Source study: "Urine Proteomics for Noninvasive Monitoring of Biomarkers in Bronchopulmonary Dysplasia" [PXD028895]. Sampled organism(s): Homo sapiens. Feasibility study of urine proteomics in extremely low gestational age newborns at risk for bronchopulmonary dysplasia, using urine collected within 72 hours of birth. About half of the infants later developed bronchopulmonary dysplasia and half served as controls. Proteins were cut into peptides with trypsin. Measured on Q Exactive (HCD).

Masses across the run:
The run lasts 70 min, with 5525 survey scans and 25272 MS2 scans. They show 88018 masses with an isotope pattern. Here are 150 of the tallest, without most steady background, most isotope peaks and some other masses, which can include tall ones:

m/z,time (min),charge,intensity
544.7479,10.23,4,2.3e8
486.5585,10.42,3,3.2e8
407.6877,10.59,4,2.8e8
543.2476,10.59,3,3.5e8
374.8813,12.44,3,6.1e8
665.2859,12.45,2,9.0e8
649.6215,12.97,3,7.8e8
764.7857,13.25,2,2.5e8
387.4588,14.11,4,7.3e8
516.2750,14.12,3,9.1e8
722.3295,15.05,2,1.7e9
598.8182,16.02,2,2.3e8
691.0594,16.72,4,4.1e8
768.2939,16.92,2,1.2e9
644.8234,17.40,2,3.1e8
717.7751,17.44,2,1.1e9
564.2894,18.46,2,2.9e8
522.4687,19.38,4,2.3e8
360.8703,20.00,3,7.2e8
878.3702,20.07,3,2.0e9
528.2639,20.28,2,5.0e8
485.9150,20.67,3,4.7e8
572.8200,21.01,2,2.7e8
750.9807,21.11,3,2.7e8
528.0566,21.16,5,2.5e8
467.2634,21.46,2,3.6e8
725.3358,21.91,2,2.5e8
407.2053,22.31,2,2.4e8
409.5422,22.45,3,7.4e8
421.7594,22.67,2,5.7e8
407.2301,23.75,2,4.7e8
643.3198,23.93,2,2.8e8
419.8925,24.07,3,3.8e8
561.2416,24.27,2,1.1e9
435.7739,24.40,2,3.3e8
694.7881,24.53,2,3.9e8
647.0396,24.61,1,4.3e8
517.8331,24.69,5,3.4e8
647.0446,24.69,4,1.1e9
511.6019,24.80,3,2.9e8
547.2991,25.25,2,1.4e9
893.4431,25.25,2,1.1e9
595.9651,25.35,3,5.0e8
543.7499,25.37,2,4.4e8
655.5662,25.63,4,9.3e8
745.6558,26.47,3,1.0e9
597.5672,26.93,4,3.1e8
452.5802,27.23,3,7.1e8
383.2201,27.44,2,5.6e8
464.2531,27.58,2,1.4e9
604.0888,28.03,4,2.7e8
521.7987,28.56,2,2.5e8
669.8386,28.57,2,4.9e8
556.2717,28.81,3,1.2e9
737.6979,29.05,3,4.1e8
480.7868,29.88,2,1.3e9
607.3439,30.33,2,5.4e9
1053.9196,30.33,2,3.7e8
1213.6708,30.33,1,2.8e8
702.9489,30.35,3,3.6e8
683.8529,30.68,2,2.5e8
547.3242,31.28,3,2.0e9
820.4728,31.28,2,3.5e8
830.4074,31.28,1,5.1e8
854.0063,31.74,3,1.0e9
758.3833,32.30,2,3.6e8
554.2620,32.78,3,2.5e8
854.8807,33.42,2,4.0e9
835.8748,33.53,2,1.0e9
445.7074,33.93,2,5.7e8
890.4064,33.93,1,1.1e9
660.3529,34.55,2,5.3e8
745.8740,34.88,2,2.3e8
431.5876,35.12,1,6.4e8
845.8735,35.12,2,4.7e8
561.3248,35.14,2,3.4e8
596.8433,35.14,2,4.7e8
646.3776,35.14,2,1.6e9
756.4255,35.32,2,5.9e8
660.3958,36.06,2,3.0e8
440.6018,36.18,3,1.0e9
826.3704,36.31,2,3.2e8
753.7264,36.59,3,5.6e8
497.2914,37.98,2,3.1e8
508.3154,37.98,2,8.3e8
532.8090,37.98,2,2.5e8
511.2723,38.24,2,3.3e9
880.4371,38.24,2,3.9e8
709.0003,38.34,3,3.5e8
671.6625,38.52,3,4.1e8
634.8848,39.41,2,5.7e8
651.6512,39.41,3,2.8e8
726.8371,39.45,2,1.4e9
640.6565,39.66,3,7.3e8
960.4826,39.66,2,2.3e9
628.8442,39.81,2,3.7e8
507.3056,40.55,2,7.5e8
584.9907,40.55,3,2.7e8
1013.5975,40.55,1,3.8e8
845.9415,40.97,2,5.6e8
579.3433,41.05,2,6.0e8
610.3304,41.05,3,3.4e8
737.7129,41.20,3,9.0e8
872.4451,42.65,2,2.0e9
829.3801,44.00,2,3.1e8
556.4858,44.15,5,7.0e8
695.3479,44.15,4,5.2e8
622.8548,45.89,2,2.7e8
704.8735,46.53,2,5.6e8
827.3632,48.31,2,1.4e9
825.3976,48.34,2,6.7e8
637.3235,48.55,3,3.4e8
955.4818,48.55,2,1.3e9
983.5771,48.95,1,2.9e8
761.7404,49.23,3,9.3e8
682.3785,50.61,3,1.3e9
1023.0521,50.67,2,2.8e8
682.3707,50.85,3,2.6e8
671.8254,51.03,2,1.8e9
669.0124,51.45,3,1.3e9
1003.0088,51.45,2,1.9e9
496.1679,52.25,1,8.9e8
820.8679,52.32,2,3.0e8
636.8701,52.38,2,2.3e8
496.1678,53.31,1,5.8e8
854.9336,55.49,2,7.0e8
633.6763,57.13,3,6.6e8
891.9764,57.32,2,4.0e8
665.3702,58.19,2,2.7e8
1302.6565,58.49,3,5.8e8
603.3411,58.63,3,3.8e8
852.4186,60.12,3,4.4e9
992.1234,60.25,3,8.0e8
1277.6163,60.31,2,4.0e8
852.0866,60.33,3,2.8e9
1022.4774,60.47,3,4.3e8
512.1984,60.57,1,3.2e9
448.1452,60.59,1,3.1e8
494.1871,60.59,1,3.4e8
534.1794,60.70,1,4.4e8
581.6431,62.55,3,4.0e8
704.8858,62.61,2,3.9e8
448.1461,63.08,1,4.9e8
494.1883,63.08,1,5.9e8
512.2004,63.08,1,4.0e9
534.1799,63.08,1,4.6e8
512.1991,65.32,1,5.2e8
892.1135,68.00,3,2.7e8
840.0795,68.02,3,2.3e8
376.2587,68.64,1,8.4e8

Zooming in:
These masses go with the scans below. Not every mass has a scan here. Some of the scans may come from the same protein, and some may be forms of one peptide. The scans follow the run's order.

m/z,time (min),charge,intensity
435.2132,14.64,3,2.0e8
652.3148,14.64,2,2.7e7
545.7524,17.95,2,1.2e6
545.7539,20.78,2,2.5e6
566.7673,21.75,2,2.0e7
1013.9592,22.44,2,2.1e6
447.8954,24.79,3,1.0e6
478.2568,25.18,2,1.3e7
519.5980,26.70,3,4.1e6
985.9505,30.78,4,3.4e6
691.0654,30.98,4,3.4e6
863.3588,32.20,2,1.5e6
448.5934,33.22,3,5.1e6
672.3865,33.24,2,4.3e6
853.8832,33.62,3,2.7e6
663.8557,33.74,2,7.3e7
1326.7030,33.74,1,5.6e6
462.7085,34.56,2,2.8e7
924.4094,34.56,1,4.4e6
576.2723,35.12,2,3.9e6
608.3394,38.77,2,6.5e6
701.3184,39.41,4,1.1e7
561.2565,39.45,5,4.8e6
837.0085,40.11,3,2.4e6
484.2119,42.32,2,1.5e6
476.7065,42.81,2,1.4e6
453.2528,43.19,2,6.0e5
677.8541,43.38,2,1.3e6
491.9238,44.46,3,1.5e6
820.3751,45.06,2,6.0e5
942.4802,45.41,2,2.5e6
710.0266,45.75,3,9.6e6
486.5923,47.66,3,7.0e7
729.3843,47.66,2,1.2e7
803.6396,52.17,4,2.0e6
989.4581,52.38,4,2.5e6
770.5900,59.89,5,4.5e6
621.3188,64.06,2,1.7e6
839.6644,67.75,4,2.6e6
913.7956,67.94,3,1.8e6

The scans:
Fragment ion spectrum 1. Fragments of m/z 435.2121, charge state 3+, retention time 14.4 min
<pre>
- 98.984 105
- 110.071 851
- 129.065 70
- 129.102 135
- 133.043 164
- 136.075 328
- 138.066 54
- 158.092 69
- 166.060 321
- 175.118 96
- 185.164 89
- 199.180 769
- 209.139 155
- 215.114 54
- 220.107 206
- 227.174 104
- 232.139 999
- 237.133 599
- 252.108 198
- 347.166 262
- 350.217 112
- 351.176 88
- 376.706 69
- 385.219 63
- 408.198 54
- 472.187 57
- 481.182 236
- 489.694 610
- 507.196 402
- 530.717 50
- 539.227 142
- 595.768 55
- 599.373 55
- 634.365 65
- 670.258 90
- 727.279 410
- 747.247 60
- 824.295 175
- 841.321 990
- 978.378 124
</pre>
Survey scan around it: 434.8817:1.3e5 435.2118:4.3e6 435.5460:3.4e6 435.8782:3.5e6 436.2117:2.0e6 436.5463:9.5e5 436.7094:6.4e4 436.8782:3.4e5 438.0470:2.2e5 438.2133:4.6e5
Peptide candidates:
1. LIVHNGYC(cam)DGR - 99%
Protein: Retinol-binding protein 4 (RBP4, P02753)
Peak identities: y2 (232.139), y7 (841.321), imm. H (110.071), a2 (199.180), y8²⁺ (489.694), VH internal (237.133), y6 (727.279), y4 (507.196), imm. Y (136.075), y3 (347.166), y8-NH3²⁺ (481.182), HN internal (252.108), y7-NH3 (824.295), imm. C(cam) (133.043), VH-CO internal (209.139), y9²⁺ (539.227), y8 (978.378), IVH internal (350.217), b2 (227.174), y1 (175.118), y5 (670.258), VHN internal (351.176), y1-NH3 (158.092), b6 (634.365), y10²⁺ (595.768), VHNG internal (408.198), y2-NH3 (215.114), y9-NH3²⁺ (530.717)

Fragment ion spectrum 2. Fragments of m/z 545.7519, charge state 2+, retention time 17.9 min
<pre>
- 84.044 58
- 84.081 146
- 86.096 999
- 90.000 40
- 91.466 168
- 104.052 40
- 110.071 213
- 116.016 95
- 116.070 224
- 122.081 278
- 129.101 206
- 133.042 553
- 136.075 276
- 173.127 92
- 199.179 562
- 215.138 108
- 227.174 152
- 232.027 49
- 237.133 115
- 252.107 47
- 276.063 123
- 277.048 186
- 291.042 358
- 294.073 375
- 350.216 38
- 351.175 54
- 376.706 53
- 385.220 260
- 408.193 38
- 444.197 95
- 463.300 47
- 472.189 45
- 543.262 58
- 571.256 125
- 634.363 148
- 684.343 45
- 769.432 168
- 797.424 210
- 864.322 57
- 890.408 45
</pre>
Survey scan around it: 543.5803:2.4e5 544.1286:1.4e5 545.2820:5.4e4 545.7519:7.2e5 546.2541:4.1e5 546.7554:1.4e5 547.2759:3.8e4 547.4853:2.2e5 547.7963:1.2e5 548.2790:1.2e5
Compared with scan 1, the neutral mass is about 213.13 Da lighter. Shared peaks include that scan's b2 and b6. Shifted by that mass: that scan's y4 to 294.073 (y2 here).
Peptide candidates:
1. LIVHNGYC(cam)D - 98%
Protein: Retinol-binding protein 4 (RBP4, P02753)
Peak identities: imm. L/I (86.096), a2 (199.179), imm. C(cam) (133.042), y2 (294.073), imm. Y (136.075), imm. H (110.071), b7 (797.424), a7 (769.432), b2 (227.174), b6 (634.363), y2-H2O (276.063), VH internal (237.133), y7 (864.322), VHN internal (351.175), b4 (463.300), HN internal (252.107), HNGY internal (472.189), VHNG internal (408.193), IVH internal (350.216)

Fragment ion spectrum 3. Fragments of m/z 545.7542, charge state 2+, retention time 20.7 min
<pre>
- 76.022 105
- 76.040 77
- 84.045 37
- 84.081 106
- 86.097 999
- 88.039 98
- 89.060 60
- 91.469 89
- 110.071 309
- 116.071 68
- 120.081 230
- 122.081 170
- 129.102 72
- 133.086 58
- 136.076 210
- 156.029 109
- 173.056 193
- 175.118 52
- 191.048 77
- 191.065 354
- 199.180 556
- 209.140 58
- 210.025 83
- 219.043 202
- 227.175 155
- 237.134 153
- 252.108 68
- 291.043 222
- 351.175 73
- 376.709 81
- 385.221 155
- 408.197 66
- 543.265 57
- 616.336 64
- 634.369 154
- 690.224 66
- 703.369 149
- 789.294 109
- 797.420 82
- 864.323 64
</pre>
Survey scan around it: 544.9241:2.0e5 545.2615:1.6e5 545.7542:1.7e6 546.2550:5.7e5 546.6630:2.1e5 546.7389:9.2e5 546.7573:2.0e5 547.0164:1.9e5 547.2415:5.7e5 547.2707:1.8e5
Peptide candidates:
1. LIVHNGYC(cam)D - 35%
Protein: Retinol-binding protein 4 (RBP4, P02753), if the peptide is right
Peak identities: imm. L/I (86.097), a2 (199.180), imm. H (110.071), imm. Y (136.076), b2 (227.175), b6 (634.369), VH internal (237.134), imm. D (88.039), b7 (797.420), VHN internal (351.175), HN internal (252.108), VHNG internal (408.197), y7 (864.323), VH-CO internal (209.140)

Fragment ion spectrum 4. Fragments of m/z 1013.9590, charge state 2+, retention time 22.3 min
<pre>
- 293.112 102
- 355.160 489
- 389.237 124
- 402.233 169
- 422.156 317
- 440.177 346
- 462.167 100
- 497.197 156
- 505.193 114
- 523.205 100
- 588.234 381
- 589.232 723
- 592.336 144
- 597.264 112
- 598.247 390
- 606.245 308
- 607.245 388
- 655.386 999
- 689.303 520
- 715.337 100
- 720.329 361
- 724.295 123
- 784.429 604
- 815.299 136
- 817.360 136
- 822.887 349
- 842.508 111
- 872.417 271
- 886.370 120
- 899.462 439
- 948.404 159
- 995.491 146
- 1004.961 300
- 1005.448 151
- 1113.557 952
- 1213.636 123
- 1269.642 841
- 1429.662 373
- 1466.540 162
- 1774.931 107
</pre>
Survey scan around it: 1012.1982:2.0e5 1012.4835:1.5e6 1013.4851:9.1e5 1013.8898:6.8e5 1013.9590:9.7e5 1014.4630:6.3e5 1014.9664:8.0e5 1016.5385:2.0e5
Peptide candidates:
1. (pyro)-QGDVGGTC(cam)GVVDDEPRPTGK - 99%
Protein: A disintegrin and metalloproteinase with thrombospondin motifs 1 (ADAMTS1, Q9UHI8)
Peak identities: y6 (655.386), y10 (1113.557), y12 (1269.642), y7 (784.429), y8 (899.462), b7 (598.247), y13 (1429.662), y16²⁺ (822.887), b5 (440.177), precursor-H2O²⁺ (1004.961), y17²⁺ (872.417), y4 (402.233), b6 (497.197), precursor-NH3²⁺ (1005.448), b9 (815.299), y13²⁺ (715.337)
Probably mixed in: SC(cam)VDVNEC(cam)DMGAPC(cam)EQR/2 at m/z 1013.89, with b4 (462.167), y5 (689.303), y7 (817.360), y8 (948.404), y12 (1466.540)

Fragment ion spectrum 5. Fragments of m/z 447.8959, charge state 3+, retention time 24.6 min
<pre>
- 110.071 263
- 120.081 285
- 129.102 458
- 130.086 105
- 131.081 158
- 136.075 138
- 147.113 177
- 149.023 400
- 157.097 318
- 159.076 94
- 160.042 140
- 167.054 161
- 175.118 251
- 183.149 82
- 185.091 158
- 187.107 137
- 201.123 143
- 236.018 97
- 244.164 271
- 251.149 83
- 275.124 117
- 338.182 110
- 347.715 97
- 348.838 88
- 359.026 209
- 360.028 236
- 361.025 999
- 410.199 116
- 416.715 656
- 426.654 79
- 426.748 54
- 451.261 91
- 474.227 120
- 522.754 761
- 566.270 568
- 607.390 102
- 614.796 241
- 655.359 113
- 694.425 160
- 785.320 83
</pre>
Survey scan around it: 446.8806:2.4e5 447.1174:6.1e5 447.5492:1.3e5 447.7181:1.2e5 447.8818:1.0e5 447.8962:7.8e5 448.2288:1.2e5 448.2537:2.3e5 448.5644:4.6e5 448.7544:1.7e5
Peptide candidates:
1. LPSPDC(cam)PFPRR - 99%
Protein: CCN family member 2 (CCN2, P29279)
Peak identities: y8²⁺ (522.754), y6²⁺ (416.715), y9²⁺ (566.270), imm. F (120.081), y1 (175.118), y10²⁺ (614.796), y7²⁺ (474.227), y10³⁺ (410.199), y5-NH3 (655.359), y8³⁺ (348.838), a2 (183.149)

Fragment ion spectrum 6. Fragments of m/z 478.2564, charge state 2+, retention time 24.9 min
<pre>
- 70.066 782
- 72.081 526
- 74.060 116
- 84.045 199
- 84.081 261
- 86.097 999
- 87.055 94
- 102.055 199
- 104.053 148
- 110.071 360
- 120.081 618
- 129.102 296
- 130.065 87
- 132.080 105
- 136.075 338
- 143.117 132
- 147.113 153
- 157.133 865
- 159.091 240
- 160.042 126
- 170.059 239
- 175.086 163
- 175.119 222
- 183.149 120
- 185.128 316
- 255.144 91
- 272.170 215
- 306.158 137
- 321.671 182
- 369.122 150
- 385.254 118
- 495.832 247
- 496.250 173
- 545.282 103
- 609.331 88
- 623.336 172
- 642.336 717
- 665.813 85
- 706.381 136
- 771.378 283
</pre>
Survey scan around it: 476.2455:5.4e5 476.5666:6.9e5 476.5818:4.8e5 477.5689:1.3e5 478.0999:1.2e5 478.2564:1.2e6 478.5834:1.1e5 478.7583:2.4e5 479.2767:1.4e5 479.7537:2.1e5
Peptide candidates:
1. AIEPC(cam)LPR - 99%
Protein: Growth arrest-specific protein 1 (GAS1, P54826)
Peak identities: imm. L/I (86.097), a2 (157.133), imm. P (70.066), y5 (642.336), b2 (185.128), y6 (771.378), y1 (175.119), y2 (272.170), imm. E (102.055), imm. E-H2O (84.045), y5²⁺ (321.671), y3 (385.254), y4 (545.282), y2-NH3 (255.144)

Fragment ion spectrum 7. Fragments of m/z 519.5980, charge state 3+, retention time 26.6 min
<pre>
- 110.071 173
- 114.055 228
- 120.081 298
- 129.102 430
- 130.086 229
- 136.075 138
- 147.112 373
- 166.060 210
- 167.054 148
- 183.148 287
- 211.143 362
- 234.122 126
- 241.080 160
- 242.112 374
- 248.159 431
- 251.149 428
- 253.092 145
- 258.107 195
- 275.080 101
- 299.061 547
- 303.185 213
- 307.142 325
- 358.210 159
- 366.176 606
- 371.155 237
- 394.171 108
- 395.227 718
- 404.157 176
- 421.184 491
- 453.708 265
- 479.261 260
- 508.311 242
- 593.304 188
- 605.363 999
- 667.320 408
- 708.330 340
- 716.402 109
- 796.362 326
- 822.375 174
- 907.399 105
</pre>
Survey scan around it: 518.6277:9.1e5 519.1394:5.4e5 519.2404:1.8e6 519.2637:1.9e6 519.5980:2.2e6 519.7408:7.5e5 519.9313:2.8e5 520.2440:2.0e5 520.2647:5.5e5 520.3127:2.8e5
Peptide candidates: unidentified

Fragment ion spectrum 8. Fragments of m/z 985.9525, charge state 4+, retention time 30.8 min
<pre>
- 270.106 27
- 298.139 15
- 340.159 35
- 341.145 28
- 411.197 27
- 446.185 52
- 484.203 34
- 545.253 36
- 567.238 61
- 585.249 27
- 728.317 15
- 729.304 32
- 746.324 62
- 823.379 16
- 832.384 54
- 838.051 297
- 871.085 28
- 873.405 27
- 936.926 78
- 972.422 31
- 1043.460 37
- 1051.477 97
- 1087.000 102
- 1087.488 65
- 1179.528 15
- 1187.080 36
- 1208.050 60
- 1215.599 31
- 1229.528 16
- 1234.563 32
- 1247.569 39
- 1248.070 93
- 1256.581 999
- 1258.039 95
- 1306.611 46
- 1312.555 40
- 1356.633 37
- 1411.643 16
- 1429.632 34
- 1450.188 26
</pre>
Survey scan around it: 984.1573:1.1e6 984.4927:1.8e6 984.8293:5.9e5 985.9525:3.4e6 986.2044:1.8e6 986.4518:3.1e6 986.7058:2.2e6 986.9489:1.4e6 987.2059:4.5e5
Peptide candidates:
1. WMQVSNPEAGETVPGGQAQTGASTESGRQEWSSTHPR - 90%
Protein: Cornulin (CRNN, Q9UBG3)
Peak identities: y24²⁺ (1256.581), y24³⁺ (838.051), y20²⁺ (1087.000), y19²⁺ (1051.477), y24-NH3²⁺ (1248.070), y17²⁺ (936.926), b6 (746.324), y23²⁺ (1208.050), b3 (446.185), b12-H2O (1312.555), y24-H2O²⁺ (1247.569), b9 (1043.460), y26²⁺ (1356.633), b4 (545.253), PGGQ internal (340.159), b13 (1429.632), PEAGE internal (484.203), b6-NH3 (729.304), b8 (972.422), NPE internal (341.145), y25³⁺ (871.085), PEAGET internal (585.249), PGGQA internal (411.197), b13-H2O (1411.643), b11 (1229.528), y22²⁺ (1179.528), b6-H2O (728.317), PEA internal (298.139)

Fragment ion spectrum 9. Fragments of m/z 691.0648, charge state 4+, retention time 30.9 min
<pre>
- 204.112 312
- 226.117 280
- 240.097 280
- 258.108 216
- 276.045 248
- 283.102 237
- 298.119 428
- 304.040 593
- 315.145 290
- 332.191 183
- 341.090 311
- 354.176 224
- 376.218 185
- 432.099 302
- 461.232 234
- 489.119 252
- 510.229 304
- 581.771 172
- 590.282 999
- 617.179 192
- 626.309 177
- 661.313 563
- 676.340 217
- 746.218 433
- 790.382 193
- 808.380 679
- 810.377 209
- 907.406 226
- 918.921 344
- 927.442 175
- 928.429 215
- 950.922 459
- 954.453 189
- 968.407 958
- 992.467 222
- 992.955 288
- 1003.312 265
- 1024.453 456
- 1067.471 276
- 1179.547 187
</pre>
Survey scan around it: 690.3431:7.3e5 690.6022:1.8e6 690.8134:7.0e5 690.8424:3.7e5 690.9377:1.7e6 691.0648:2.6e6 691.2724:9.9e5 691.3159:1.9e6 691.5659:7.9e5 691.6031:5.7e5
Peptide candidates:
1. WQEGNVFSCSVM(ox)HEALHNHYTQK - 90%
Protein: Immunoglobulin heavy constant gamma 4 (IGHG4, P01861)
Peak identities: y16²⁺ (950.922), y17²⁺ (1024.453), b2-NH3 (298.119), y16-CH4SO²⁺ (918.921), b2 (315.145), y5³⁺ (226.117), y15²⁺ (907.406), y5 (676.340), y6 (790.382), y3 (376.218), y7 (927.442)

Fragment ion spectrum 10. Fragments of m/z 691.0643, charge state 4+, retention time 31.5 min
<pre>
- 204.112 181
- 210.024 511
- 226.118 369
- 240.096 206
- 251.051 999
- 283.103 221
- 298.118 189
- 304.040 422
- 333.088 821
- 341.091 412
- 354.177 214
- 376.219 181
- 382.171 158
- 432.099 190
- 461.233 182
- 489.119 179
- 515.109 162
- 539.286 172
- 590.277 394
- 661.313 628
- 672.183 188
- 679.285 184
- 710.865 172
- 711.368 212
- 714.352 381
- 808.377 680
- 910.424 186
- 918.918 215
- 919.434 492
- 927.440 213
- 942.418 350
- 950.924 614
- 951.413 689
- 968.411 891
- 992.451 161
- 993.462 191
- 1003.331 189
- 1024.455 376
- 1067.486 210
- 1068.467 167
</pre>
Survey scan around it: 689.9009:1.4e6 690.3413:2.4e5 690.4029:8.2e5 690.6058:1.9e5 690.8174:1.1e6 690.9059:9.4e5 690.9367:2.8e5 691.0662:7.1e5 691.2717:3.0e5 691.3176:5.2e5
The same precursor as scan 9. Recurring here: that scan's y3, y5³⁺, y7, y16²⁺ and y17²⁺.
Peptide candidates:
1. WQEGNVFSCSVM(ox)HEALHNHYTQK - 90%
Protein: Immunoglobulin heavy constant gamma 4 (IGHG4, P01861)
Peak identities: y16²⁺ (950.924), y17²⁺ (1024.455), y5³⁺ (226.118), y16-NH3²⁺ (942.418), y16-CH4SO²⁺ (918.918), y7 (927.440), b2-NH3 (298.118), y7-NH3 (910.424), y3 (376.219), y4 (539.286)

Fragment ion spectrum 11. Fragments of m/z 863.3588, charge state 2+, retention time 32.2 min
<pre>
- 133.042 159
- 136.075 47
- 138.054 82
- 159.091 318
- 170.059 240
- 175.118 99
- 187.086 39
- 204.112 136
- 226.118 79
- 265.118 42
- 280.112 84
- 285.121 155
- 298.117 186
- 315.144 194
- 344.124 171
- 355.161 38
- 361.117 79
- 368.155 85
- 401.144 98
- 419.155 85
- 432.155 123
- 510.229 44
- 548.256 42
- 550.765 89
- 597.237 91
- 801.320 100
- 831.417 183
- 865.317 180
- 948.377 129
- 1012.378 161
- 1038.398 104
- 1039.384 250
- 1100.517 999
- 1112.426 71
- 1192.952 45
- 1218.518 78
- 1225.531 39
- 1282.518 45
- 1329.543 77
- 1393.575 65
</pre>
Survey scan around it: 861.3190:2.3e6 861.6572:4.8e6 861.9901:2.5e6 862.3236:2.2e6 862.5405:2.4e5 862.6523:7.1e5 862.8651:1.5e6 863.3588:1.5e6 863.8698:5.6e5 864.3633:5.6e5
Peptide candidates:
1. WQEGNVFSC(cam)SVM(ox)HE - 85%
Protein: Immunoglobulin heavy constant gamma 4 (IGHG4, P01861)
Peak identities: imm. W (159.091), b2 (315.144), b2-NH3 (298.117), y7 (865.317), y8 (1012.378), imm. C(cam) (133.042), y2 (285.121), y3 (432.155), y7-CH4SO (801.320), b5-H2O (597.237), y3-CH4SO (368.155), y11-CH4SO (1218.518), y12-H2O (1393.575), y11 (1282.518)

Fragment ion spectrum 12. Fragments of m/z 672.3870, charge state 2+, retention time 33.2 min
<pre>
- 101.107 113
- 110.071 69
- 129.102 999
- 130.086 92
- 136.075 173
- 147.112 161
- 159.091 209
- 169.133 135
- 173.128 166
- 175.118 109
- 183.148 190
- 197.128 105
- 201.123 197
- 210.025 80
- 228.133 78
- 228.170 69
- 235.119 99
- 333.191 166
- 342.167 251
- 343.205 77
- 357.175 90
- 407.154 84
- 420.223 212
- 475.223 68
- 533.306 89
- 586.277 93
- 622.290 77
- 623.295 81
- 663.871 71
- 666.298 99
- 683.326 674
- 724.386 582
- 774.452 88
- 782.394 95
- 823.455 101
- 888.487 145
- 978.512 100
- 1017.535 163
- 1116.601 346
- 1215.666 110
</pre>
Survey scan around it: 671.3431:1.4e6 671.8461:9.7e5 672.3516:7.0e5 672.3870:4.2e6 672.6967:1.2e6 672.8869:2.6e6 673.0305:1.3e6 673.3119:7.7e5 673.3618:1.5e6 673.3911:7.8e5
Peptide candidates:
1. KVVENGALLSWK - 99%
Protein: Dystroglycan 1 (DAG1, Q14118)
Peak identities: y1-H2O (129.102), y10 (1116.601), y3 (420.223), imm. W (159.091), y2 (333.191), y9 (1017.535), y1 (147.112), y8 (888.487), a1 (101.107), y11 (1215.666), y1-NH3 (130.086), y4 (533.306), y7 (774.452), precursor-NH3²⁺ (663.871), b2 (228.170)
Probably mixed in: TVVQPSVGAAAGPVVPPC(cam)PGR/3 at m/z 672.70, with y1 (175.118), b2 (201.123), y5 (586.277), y6 (683.326), y7 (782.394), y9 (978.512)

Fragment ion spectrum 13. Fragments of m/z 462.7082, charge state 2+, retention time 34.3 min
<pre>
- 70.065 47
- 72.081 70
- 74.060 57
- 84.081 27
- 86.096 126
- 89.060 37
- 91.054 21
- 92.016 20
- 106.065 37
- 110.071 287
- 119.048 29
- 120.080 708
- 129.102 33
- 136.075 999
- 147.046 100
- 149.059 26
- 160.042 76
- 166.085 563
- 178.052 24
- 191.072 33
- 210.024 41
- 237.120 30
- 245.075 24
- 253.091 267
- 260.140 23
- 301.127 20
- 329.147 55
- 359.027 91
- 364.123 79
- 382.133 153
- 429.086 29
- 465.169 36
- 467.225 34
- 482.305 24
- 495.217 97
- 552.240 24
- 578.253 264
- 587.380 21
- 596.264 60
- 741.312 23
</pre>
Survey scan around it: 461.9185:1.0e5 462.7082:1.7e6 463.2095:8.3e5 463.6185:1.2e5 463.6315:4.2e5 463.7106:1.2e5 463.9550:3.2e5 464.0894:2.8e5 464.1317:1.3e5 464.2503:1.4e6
Peptide candidates:
1. HDELTYF - 99%
Protein: Cystatin-B (CSTB, P04080)
Peak identities: imm. Y (136.075), imm. F (120.080), y1 (166.085), imm. H (110.071), b2 (253.091), b5-H2O (578.253), b3 (382.133), imm. L/I (86.096), b4 (495.217), b3-H2O (364.123), b5 (596.264), imm. T (74.060), y2 (329.147), a4 (467.225), DE internal (245.075), b6-H2O (741.312)

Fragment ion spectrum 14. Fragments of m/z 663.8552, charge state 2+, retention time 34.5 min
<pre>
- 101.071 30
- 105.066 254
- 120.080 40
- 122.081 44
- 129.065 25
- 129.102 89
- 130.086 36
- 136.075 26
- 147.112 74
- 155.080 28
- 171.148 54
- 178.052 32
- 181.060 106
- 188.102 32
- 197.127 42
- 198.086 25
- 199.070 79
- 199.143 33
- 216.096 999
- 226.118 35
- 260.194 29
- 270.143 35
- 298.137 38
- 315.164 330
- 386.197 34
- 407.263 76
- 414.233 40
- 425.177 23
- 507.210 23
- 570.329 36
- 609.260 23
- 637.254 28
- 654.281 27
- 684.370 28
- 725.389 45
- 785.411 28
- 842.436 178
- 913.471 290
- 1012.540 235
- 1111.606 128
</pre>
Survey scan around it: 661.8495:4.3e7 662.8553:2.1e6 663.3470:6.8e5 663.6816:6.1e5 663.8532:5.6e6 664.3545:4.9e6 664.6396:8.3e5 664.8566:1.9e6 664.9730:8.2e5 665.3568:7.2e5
Peptide candidates:
1. SQVVAGTNYFIK - 99%
Protein: Cystatin-B (CSTB, P04080)
Peak identities: b2 (216.096), b3 (315.164), y8 (913.471), y9 (1012.540), y7 (842.436), y10 (1111.606), y1-H2O (129.102), b2-NH3 (199.070), y3 (407.263), y1 (147.112), VV-CO internal (171.148), imm. F (120.080), b4 (414.233), b3-NH3 (298.137), y4 (570.329), y1-NH3 (130.086), VV internal (199.143), a2 (188.102), imm. Q (101.071), y2 (260.194), y6 (785.411), y5 (684.370), imm. Y (136.075), AG internal (129.065), b2-H2O (198.086), NYF internal (425.177)

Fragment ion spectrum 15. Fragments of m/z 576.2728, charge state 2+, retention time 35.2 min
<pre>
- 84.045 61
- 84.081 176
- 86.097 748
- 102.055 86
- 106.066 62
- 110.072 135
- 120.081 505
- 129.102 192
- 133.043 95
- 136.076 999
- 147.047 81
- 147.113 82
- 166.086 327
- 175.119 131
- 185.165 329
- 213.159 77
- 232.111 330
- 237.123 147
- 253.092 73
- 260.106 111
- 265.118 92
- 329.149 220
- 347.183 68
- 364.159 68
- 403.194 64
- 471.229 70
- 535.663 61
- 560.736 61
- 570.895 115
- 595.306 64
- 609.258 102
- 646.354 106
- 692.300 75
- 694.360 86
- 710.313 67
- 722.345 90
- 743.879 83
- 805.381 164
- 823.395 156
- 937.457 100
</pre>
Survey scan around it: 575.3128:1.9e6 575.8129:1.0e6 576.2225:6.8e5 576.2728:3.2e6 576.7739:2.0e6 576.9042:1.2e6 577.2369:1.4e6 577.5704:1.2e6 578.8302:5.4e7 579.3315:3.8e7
Peptide candidates:
1. (fo)-AKHDELTYF - 40%
2. AK(fo)HDELTYF - 25%
Too few site-determining ions to place the modification firmly.
Protein: Cystatin-B (CSTB, P04080), if the peptide is right
Peak identities under the best match: imm. Y (136.076), imm. L/I (86.097), imm. F (120.081), y1 (166.086), y2 (329.149), imm. K-NH3 (84.081), b7-H2O (805.381), b7 (823.395), TY-CO internal (237.123), imm. H (110.072), b5 (609.258), TY internal (265.118), b6 (722.345), imm. E (102.055), HD internal (253.092), b3-H2O (347.183), b7-H2O²⁺ (403.194), imm. E-H2O (84.045)

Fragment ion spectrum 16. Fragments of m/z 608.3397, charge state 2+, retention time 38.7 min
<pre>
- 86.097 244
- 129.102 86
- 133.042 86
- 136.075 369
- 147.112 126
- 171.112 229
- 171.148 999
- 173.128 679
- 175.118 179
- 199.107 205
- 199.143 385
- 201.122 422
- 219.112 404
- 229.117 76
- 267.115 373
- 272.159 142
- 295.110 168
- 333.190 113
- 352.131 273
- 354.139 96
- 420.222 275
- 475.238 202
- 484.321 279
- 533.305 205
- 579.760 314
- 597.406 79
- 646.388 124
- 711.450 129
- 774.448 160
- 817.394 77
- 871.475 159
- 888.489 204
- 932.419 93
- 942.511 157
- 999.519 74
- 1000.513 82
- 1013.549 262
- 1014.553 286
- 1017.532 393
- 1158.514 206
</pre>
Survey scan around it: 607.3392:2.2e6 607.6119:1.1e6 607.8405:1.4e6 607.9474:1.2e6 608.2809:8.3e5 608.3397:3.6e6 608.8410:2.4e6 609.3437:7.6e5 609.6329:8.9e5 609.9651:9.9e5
Compared with scan 12, the neutral mass is about 128.09 Da lighter. The peaks in common include scan 12's y1, y2, y3, y4, y7, y8 and y9.
Peptide candidates:
1. VVENGALLSWK - 99%
Protein: Dystroglycan 1 (DAG1, Q14118)
Peak identities: a2 (171.148), y9 (1017.532), b2 (199.143), y3 (420.222), imm. L/I (86.097), y4 (533.305), y8 (888.489), y7 (774.448), y1 (147.112), y5 (646.388), y2 (333.190), y1-H2O (129.102), y9-NH3 (1000.513), y9-H2O (999.519)
Probably mixed in: TVAAC(cam)NLPIVR/2 at m/z 607.34, with y1 (175.118), b2 (201.122), b3 (272.159), y4 (484.321), y5 (597.406), y6 (711.450), y7 (871.475), y8 (942.511), y9 (1013.549)

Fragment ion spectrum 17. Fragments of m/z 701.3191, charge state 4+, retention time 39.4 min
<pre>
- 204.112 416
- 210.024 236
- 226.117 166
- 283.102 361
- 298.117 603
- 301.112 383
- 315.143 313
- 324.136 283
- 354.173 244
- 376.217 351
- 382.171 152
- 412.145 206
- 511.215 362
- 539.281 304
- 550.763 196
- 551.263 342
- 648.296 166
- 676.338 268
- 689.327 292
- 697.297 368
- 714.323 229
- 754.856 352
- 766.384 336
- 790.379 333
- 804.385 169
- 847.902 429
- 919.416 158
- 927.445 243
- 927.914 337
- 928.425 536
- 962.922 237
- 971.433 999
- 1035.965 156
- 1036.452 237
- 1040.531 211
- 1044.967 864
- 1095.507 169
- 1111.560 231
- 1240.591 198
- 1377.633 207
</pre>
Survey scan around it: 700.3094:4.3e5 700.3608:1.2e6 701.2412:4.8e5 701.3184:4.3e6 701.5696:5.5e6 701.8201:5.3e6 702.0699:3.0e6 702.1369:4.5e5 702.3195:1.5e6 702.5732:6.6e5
Against scan 9, this peptide measures about 41.02 Da heavier. The peaks in common include scan 9's b2, y3, y5, y5³⁺, y6 and y7. Moved by the same mass, divided by the ion's charge: scan 9's y15²⁺ to 927.914, y16²⁺ to 971.433, y17²⁺ to 1044.967.
Peptide candidates:
1. WQEGNVFSC(cam)SVMHEALHNHYTQK - 99%
Protein: Immunoglobulin heavy constant gamma 4 (IGHG4, P01861)
Peak identities: y16²⁺ (971.433), y17²⁺ (1044.967), b2-NH3 (298.117), y14²⁺ (847.902), EGN internal (301.112), b6-NH3 (697.297), EGN-H2O internal (283.102), y12²⁺ (754.856), y3 (376.217), y15²⁺ (927.914), y6 (790.379), b2 (315.143), y4 (539.281), y11²⁺ (689.327), y5 (676.338), y7 (927.445), y17-NH3²⁺ (1036.452), y16-NH3²⁺ (962.922), y9 (1111.560), b6 (714.323), y8 (1040.531), y10 (1240.591), y13²⁺ (804.385), y5³⁺ (226.117), y17-H2O²⁺ (1035.965)

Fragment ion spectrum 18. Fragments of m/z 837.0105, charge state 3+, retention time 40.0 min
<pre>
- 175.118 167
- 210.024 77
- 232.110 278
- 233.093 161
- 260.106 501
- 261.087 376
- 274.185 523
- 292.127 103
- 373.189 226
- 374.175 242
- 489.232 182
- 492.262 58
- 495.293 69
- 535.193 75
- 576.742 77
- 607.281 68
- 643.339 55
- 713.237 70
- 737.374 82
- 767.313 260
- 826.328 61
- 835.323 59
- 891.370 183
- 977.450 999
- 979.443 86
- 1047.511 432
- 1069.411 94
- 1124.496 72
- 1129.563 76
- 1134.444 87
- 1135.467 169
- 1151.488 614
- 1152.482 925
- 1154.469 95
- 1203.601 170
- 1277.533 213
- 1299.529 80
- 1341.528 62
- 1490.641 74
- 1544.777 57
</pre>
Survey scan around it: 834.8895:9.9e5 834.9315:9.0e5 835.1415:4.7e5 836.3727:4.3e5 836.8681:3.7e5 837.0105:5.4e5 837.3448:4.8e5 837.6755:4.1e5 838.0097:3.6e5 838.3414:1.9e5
Peptide candidates:
1. YQC(cam)TC(cam)LDGAVGC(cam)M(ox)PLC(cam)SMDVR - 99%
Protein: CCN family member 2 (CCN2, P29279)
Peak identities: y8 (977.450), y2 (274.185), y6 (767.313), y11-CH4SO (1277.533), y8²⁺ (489.232), y1 (175.118), b2 (292.127), b9 (1069.411), b4-H2O (535.193), y9 (1124.496), b5 (713.237), y5 (607.281), y11 (1341.528), b6 (826.328)

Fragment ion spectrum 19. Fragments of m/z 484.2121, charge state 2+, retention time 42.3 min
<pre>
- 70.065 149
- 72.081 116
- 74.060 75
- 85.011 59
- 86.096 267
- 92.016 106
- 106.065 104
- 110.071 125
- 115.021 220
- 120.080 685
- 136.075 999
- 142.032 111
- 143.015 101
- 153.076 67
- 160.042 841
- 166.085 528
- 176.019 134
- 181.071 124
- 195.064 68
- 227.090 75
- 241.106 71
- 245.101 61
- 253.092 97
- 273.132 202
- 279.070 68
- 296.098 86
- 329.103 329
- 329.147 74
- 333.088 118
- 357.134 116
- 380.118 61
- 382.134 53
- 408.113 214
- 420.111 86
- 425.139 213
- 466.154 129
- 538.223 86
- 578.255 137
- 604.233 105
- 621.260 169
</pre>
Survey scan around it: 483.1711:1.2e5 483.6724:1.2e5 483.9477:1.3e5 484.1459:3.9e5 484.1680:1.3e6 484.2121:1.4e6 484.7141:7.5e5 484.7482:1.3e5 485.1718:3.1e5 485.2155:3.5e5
Relative to scan 13, the neutral mass is about 43.01 Da heavier. Recurring here: scan 13's y1 and y2. Shifted by that mass: scan 13's b2 to 296.098, b3 to 425.139, b4 to 538.223.
Peptide candidates:
1. (carb)-HDELTYF - 90%
Protein: Cystatin-B (CSTB, P04080)
Peak identities: imm. Y (136.075), imm. F (120.080), y1 (166.085), imm. L/I (86.096), b3 (425.139), b5-H2O (621.260), imm. H (110.071), b1 (181.071), b2 (296.098), b4 (538.223), imm. T (74.060), y2 (329.147), a1 (153.076)

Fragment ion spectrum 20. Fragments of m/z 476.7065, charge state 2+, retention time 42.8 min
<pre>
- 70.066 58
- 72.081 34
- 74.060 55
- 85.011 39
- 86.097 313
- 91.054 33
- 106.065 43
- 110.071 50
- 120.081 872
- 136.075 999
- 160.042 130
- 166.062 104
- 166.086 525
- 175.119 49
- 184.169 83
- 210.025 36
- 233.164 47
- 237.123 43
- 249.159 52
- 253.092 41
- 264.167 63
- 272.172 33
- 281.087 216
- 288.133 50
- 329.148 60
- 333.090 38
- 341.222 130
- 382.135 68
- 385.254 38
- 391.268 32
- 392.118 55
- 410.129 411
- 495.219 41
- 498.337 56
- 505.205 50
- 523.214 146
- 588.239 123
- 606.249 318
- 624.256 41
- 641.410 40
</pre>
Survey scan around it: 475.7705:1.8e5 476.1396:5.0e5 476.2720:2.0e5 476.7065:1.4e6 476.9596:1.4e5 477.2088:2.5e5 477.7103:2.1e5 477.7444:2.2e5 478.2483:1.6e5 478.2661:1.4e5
Against scan 13, the neutral mass is about 28.00 Da heavier. Shared peaks include that scan's y1 and y2. Moved by the same mass: that scan's b2 to 281.087, b3 to 410.129, b4 to 523.214, b5 to 624.256.
Peptide candidates:
1. (fo)-HDELTYF - 90%
Protein: Cystatin-B (CSTB, P04080)
Peak identities: imm. Y (136.075), imm. F (120.081), y1 (166.086), b3 (410.129), b5-H2O (606.249), imm. L/I (86.097), b2 (281.087), b4 (523.214), b1 (166.062), a3 (382.135), y2 (329.148), b3-H2O (392.118), imm. T (74.060), b4-H2O (505.205), imm. H (110.071), b5 (624.256), a4 (495.219), a2 (253.092)

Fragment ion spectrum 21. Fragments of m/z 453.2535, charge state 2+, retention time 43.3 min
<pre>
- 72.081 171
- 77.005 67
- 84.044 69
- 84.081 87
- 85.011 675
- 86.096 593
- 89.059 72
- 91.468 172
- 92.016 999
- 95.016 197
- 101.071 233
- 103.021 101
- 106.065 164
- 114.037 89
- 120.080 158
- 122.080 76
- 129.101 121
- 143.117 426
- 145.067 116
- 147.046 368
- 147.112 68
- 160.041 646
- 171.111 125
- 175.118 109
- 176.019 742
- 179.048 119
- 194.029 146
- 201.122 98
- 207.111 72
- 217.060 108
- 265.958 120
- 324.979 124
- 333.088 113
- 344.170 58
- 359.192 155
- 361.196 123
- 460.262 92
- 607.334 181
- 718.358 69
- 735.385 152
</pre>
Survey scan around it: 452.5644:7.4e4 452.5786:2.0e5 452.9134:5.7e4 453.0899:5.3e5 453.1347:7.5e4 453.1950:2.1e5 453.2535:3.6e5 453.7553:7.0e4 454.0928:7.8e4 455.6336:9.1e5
Peptide candidates:
1. GLQFVWR - 99%
Protein: Epididymis-specific alpha-mannosidase (MAN2B2, Q9Y2E5)
Peak identities: imm. L/I (86.096), a2 (143.117), imm. Q (101.071), y4 (607.334), imm. V (72.081), imm. F (120.080), y5 (735.385), b2 (171.111), y2 (361.196), y1 (175.118), y3 (460.262), imm. Q-NH3 (84.044), y5-NH3 (718.358), y2-NH3 (344.170)

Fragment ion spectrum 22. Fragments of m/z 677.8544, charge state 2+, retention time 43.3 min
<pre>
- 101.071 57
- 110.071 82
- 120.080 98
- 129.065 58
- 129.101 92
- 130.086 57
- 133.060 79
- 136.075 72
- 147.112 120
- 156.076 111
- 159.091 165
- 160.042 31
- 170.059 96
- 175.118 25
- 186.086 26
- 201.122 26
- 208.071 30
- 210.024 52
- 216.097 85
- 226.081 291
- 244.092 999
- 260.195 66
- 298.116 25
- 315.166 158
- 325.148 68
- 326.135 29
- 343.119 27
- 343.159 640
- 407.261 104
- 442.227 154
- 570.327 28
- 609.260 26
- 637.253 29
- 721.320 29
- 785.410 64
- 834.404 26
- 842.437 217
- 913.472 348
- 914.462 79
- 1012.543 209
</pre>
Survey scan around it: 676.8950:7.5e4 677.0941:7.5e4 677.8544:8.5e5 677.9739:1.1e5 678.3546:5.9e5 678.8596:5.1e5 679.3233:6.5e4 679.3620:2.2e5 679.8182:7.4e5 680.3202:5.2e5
Relative to scan 14, the neutral mass is about 28.00 Da heavier. The peaks in common include scan 14's y1, y2, y3, y4, y6, y7, y8 and y9. Shifted by that mass: that scan's b2 to 244.092, b3 to 343.159, b4 to 442.227.
Peptide candidates:
1. (fo)-SQVVAGTNYFIK - 85%
Protein: Cystatin-B (CSTB, P04080)
Peak identities: b2 (244.092), b3 (343.159), y8 (913.472), b2-H2O (226.081), y7 (842.437), y9 (1012.543), a3 (315.166), b4 (442.227), y1 (147.112), y3 (407.261), imm. F (120.080), y1-H2O (129.101), a2 (216.097), imm. Y (136.075), b3-H2O (325.148), y2 (260.195), y6 (785.410), AG internal (129.065), y1-NH3 (130.086), imm. Q (101.071), b3-NH3 (326.135), y4 (570.327)

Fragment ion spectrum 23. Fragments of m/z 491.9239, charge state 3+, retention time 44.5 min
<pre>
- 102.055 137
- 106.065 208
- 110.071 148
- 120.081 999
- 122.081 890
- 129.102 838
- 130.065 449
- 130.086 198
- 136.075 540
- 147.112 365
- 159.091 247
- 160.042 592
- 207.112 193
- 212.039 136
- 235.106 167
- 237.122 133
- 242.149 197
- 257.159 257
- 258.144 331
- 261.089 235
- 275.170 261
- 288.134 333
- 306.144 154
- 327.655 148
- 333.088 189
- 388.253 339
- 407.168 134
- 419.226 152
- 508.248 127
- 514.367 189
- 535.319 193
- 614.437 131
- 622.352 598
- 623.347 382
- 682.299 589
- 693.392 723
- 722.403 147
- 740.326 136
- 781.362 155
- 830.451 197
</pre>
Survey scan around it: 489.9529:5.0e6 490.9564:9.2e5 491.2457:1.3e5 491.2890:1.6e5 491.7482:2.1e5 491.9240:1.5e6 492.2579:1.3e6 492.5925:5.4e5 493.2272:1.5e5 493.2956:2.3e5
Peptide candidates:
1. M(ox)KYWGVASFLQK - 98%
Protein: Retinol-binding protein 4 (RBP4, P02753)
Peak identities: imm. F (120.081), y1-H2O (129.102), y6 (693.392), y5 (622.352), b5 (682.299), imm. Y (136.075), y1 (147.112), y3 (388.253), ASF-H2O internal (288.134), y2-NH3 (258.144), y2 (275.170), y2-H2O (257.159), imm. W (159.091), y1-NH3 (130.086), LQ internal (242.149), SF-CO internal (207.112), y4 (535.319), SF internal (235.106), b6 (781.362), ASF internal (306.144), ASFL internal (419.226), YWG internal (407.168)

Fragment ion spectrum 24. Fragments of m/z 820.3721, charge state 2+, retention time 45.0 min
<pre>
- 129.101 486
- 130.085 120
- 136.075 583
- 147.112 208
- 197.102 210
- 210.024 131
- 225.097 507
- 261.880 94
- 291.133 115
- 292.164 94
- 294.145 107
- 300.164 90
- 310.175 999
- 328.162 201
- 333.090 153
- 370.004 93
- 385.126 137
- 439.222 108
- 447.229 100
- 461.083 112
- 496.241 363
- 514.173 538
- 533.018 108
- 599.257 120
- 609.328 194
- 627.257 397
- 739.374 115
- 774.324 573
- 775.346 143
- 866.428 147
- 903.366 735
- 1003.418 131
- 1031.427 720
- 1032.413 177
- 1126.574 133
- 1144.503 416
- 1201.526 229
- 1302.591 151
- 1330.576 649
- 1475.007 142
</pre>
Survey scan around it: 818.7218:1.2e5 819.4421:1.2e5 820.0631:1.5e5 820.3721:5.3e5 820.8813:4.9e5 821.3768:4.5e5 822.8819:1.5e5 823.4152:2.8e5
Peptide candidates:
1. EETTSHLRSC(cam)EYK - 55%
Protein: Isoform LMW of Kininogen-1 (KNG1, P01042-2) (or a close relative), if the peptide is right
Peak identities: y2 (310.175), b11 (1330.576), imm. Y (136.075), y1-H2O (129.101), b10 (1201.526), y1 (147.112), y4 (599.257), y1-NH3 (130.085), y3 (439.222), y2-H2O (292.164)

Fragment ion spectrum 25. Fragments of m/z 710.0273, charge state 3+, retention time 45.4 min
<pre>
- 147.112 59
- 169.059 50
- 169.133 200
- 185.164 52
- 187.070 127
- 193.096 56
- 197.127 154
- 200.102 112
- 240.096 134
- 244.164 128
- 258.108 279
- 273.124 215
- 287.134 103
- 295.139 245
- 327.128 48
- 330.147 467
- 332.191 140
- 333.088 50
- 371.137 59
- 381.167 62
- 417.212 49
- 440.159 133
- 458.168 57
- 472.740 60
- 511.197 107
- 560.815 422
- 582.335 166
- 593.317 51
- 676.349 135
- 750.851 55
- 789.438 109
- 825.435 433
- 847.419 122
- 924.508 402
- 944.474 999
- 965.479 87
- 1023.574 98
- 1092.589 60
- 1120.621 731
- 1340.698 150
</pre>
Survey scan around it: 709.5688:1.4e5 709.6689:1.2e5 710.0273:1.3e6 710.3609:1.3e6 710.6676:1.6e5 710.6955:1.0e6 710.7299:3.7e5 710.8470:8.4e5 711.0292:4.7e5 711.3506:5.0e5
Peptide candidates:
1. EGAMSAQLGYPVVGWHIANK - 99%
Protein: Dystroglycan 1 (DAG1, Q14118)
Peak identities: y10 (1120.621), y7 (825.435), y10²⁺ (560.815), y8 (924.508), b3 (258.108), PV-CO internal (169.133), y5 (582.335), PV internal (197.127), y12 (1340.698), y3 (332.191), PVVGWH internal (676.349), b3-H2O (240.096), b2 (187.070), AQ internal (200.102), SAQ internal (287.134), y9 (1023.574), GWH internal (381.167), y1 (147.112), b4-H2O (371.137), b5-H2O (458.168), b2-H2O (169.059), GYPV internal (417.212)

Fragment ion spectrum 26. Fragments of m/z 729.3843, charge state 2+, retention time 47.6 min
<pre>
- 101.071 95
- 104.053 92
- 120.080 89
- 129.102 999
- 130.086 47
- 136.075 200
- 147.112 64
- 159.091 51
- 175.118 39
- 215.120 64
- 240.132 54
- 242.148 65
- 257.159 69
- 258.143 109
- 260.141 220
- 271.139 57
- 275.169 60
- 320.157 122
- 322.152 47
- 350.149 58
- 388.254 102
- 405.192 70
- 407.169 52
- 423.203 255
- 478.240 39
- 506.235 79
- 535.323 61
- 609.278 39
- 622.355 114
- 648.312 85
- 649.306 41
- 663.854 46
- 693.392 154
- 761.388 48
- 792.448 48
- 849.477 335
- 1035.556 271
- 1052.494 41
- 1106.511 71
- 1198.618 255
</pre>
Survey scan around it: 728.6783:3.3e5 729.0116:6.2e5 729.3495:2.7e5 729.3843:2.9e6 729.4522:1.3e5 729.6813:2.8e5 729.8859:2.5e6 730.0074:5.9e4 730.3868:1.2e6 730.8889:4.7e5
Compared with scan 23, this peptide measures about 16.00 Da lighter. Recurring here: scan 23's y1, y2, y3, y4, y5 and y6.
Peptide candidates:
1. MKYWGVASFLQK - 99%
Protein: Retinol-binding protein 4 (RBP4, P02753)
Peak identities: y1-H2O (129.102), y8 (849.477), y9 (1035.556), y10 (1198.618), b3 (423.203), b2 (260.141), imm. Y (136.075), y6 (693.392), y5 (622.355), y2-NH3 (258.143), y3 (388.254), imm. Q (101.071), imm. M (104.053), imm. F (120.080), YWGV internal (506.235), b3-H2O (405.192), y2-H2O (257.159), LQ internal (242.148), y1 (147.112), y4 (535.323), y2 (275.169), YW internal (350.149), YWG internal (407.169), imm. W (159.091), y7 (792.448), y1-NH3 (130.086), YW-CO internal (322.152), y11²⁺ (663.854), b9-H2O (1052.494), b4 (609.278), KYW internal (478.240)

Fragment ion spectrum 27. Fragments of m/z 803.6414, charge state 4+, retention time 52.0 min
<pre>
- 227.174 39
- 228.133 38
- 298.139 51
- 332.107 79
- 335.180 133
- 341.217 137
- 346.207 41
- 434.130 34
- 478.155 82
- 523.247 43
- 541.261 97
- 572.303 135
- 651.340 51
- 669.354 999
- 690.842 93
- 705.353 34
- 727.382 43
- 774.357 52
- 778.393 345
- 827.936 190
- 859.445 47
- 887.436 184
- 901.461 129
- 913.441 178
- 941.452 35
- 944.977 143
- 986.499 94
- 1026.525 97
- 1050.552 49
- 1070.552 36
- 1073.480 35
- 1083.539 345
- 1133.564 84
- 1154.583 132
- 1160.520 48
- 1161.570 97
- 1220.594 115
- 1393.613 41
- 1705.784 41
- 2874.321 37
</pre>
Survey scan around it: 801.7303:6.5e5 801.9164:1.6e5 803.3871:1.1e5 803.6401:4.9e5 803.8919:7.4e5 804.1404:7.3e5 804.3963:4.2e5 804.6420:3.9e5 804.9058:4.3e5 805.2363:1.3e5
Peptide candidates:
1. LLNLDGTC(cam)ADSYSFVFSRDPNGLPPEAQK - 90%
Protein: Retinol-binding protein 4 (RBP4, P02753)
Peak identities: y6 (669.354), y14²⁺ (778.393), y17²⁺ (944.977), b3 (341.217), y5 (572.303), y6²⁺ (335.180), y16²⁺ (901.461), PEA internal (298.139), y6-H2O (651.340), y10 (1050.552), b11 (1160.520), PPEAQ internal (523.247), y3 (346.207), b2 (227.174), b10 (1073.480), DGTC(cam) internal (434.130)
Probably mixed in: LGGPEAGLGEYLFER/2 at m/z 804.41, with b3 (228.133), y7 (913.441), y8 (1026.525), y9 (1083.539), y10 (1154.583)

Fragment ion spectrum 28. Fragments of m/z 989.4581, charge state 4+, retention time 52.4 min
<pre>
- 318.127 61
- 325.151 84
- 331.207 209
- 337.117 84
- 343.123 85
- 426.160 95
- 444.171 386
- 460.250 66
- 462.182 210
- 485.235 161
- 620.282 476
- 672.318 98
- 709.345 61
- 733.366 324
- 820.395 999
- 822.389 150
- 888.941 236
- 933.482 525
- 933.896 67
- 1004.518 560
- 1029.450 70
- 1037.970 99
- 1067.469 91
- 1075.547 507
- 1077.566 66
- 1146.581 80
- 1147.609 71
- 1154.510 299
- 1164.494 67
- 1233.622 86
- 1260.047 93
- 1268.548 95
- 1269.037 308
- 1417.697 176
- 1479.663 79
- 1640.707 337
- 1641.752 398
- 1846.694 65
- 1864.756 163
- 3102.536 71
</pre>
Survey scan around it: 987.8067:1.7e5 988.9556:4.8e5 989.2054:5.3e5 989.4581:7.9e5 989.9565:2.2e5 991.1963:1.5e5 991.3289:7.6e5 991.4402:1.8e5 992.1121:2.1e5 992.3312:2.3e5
Peptide candidates:
1. SGSETPLPETDLAHC(cam)FYSGTVNGDPSSAAALSLC(cam)EGVR selected as M+2 - 50%
2. SGSETPLPETDLAHC(cam)FYSGTVN(deam)GDPSSAAALSLC(cam)EGVR selected as M+1 - 40%
The extra dalton could be deamidation or an isotope peak.
Protein: A disintegrin and metalloproteinase with thrombospondin motifs 1 (ADAMTS1, Q9UHI8)
Peak identities under the best match: y7 (820.395), y9 (1004.518), y8 (933.482), y10 (1075.547), y5 (620.282), b5-H2O (444.171), y6 (733.366), b5 (462.182), y3 (331.207), y14 (1417.697), PSSAAA internal (485.235), b7 (672.318), b24²⁺ (1268.548), b24-NH3²⁺ (1260.047), y12 (1233.622), b4-H2O (343.123), y11 (1146.581), y4 (460.250), SET internal (318.127)

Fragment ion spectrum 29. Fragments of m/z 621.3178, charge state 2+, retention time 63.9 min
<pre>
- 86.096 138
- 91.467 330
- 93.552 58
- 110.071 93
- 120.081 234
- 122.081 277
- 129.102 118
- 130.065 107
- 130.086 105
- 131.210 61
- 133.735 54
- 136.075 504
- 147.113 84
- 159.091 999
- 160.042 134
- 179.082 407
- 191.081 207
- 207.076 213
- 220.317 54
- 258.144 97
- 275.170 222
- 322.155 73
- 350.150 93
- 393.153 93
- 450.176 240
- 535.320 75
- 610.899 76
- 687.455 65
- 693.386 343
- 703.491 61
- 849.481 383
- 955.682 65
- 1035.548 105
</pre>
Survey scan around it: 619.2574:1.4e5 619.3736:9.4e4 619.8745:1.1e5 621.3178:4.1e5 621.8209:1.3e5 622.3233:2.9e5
Compared with scan 26, this peptide measures about 216.13 Da lighter. Recurring here: scan 26's y1, y2, y4, y6, y8 and y9. Moved by the same mass: that scan's b3 to 207.076 (b1 here), b4 to 393.153 (b2 here).
Peptide candidates:
1. (carb)-YWGVASFLQK - 90%
Protein: Retinol-binding protein 4 (RBP4, P02753)
Peak identities: imm. W (159.091), imm. Y (136.075), a1 (179.082), y8 (849.481), y6 (693.386), b3 (450.176), imm. F (120.081), y2 (275.170), b1 (207.076), imm. L/I (86.096), y1-H2O (129.102), y9 (1035.548), y1-NH3 (130.086), y2-NH3 (258.144), b2 (393.153), y1 (147.113), y4 (535.320)

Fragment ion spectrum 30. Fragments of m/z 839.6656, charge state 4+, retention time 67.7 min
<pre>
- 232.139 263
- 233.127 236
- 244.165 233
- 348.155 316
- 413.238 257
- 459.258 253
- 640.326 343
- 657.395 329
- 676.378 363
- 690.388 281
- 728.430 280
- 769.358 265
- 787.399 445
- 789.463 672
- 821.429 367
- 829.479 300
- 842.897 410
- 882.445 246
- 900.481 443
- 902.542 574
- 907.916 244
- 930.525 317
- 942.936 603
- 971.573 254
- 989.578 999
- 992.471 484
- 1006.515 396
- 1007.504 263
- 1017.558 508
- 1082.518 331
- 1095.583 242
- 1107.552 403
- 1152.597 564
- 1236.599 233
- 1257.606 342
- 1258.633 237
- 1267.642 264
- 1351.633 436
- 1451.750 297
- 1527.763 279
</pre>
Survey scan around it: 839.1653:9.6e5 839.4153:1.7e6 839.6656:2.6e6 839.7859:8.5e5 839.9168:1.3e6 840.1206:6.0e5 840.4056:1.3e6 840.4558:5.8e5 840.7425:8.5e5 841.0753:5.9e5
Peptide candidates:
1. KDPEGLFLQDNIVAEFSVDETGQMSATAKGR selected as M+2 - 99%
Protein: Retinol-binding protein 4 (RBP4, P02753)
Peak identities: y18²⁺ (942.936), y19²⁺ (992.471), b7 (787.399), b8 (900.481), y13 (1351.633), y16²⁺ (842.897), y11 (1107.552), y10 (1006.515), y8 (821.429), b6 (640.326), b11 (1257.606), AEF internal (348.155), b13-H2O (1451.750), y7 (690.388), y15²⁺ (769.358), y2 (232.139), IVAE internal (413.238), y12 (1236.599)

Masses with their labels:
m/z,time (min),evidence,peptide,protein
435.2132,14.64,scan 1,LIVHNGYC(cam)DGR,RBP4
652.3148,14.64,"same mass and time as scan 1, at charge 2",LIVHNGYC(cam)DGR,RBP4
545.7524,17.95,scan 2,LIVHNGYC(cam)D,RBP4
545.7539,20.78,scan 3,LIVHNGYC(cam)D (only a guess),"RBP4, if the peptide is right"
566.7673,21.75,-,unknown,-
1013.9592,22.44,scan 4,(pyro)-QGDVGGTC(cam)GVVDDEPRPTGK,ADAMTS1
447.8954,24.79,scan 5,LPSPDC(cam)PFPRR,CCN2
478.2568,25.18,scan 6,AIEPC(cam)LPR,GAS1
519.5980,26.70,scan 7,unknown,-
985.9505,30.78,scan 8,WMQVSNPEAGETVPGGQAQTGASTESGRQEWSSTHPR,CRNN
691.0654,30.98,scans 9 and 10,WQEGNVFSCSVM(ox)HEALHNHYTQK,IGHG4
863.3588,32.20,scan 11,WQEGNVFSC(cam)SVM(ox)HE,IGHG4
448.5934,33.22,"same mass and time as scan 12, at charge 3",KVVENGALLSWK,DAG1
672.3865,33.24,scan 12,KVVENGALLSWK,DAG1
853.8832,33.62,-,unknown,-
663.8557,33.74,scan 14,SQVVAGTNYFIK,CSTB
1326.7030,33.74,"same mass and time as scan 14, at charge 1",SQVVAGTNYFIK,CSTB
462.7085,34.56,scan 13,HDELTYF,CSTB
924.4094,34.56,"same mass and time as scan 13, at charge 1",HDELTYF,CSTB
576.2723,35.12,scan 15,(fo)-AKHDELTYF (only a guess),"CSTB, if the peptide is right"
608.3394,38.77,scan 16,VVENGALLSWK,DAG1
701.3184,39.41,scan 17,WQEGNVFSC(cam)SVMHEALHNHYTQK,IGHG4
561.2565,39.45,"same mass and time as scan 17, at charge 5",WQEGNVFSC(cam)SVMHEALHNHYTQK,IGHG4
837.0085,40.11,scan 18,YQC(cam)TC(cam)LDGAVGC(cam)M(ox)PLC(cam)SMDVR,CCN2
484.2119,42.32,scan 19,(carb)-HDELTYF,CSTB
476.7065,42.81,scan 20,(fo)-HDELTYF,CSTB
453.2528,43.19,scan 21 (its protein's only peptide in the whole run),GLQFVWR,MAN2B2 (rests on one peptide)
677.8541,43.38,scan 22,(fo)-SQVVAGTNYFIK,CSTB
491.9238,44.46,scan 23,M(ox)KYWGVASFLQK,RBP4
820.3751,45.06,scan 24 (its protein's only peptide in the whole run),EETTSHLRSC(cam)EYK (uncertain),"KNG1 (or a close relative), if the peptide is right (rests on one peptide)"
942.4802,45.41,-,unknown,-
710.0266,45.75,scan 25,EGAMSAQLGYPVVGWHIANK,DAG1
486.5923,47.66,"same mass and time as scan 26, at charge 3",MKYWGVASFLQK,RBP4
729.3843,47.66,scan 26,MKYWGVASFLQK,RBP4
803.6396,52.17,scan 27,LLNLDGTC(cam)ADSYSFVFSRDPNGLPPEAQK,RBP4
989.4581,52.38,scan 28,SGSETPLPETDLAHC(cam)FYSGTVNGDPSSAAALSLC(cam)EGVR selected as M+2 (uncertain),ADAMTS1
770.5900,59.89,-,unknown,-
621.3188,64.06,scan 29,(carb)-YWGVASFLQK,RBP4
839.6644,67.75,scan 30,KDPEGLFLQDNIVAEFSVDETGQMSATAKGR selected as M+2,RBP4
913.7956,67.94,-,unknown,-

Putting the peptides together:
- Scans 1, 2, 23, 26, 27, 29 and 30: 6 peptides of Retinol-binding protein 4 (RBP4, P02753). These scans cover residues 48-78, 106-117, 140-168 and 185-195 of its 201 residues. Scan 3 may belong here too.
- Scans 4 and 28: 2 peptides of A disintegrin and metalloproteinase with thrombospondin motifs 1 (ADAMTS1, Q9UHI8). These scans cover residues 109-146 and 191-210 of its 967 residues.
- Scans 5 and 18: 2 peptides of CCN family member 2 (CCN2, P29279). These scans cover residues 122-153 of its 349 residues.
- Scans 9, 10, 11 and 17: 2 peptides of Immunoglobulin heavy constant gamma 4 (IGHG4, P01861). These scans cover residues 297-319 of its 396 residues.
- Scans 12, 16 and 25: 3 peptides of Dystroglycan 1 (DAG1, Q14118). These scans cover residues 250-261 and 283-302 of its 895 residues.
- Scans 13, 14, 19, 20 and 22: 2 peptides of Cystatin-B (CSTB, P04080). These scans cover residues 45-56 and 92-98 of its 98 residues. Scan 15 may belong here too.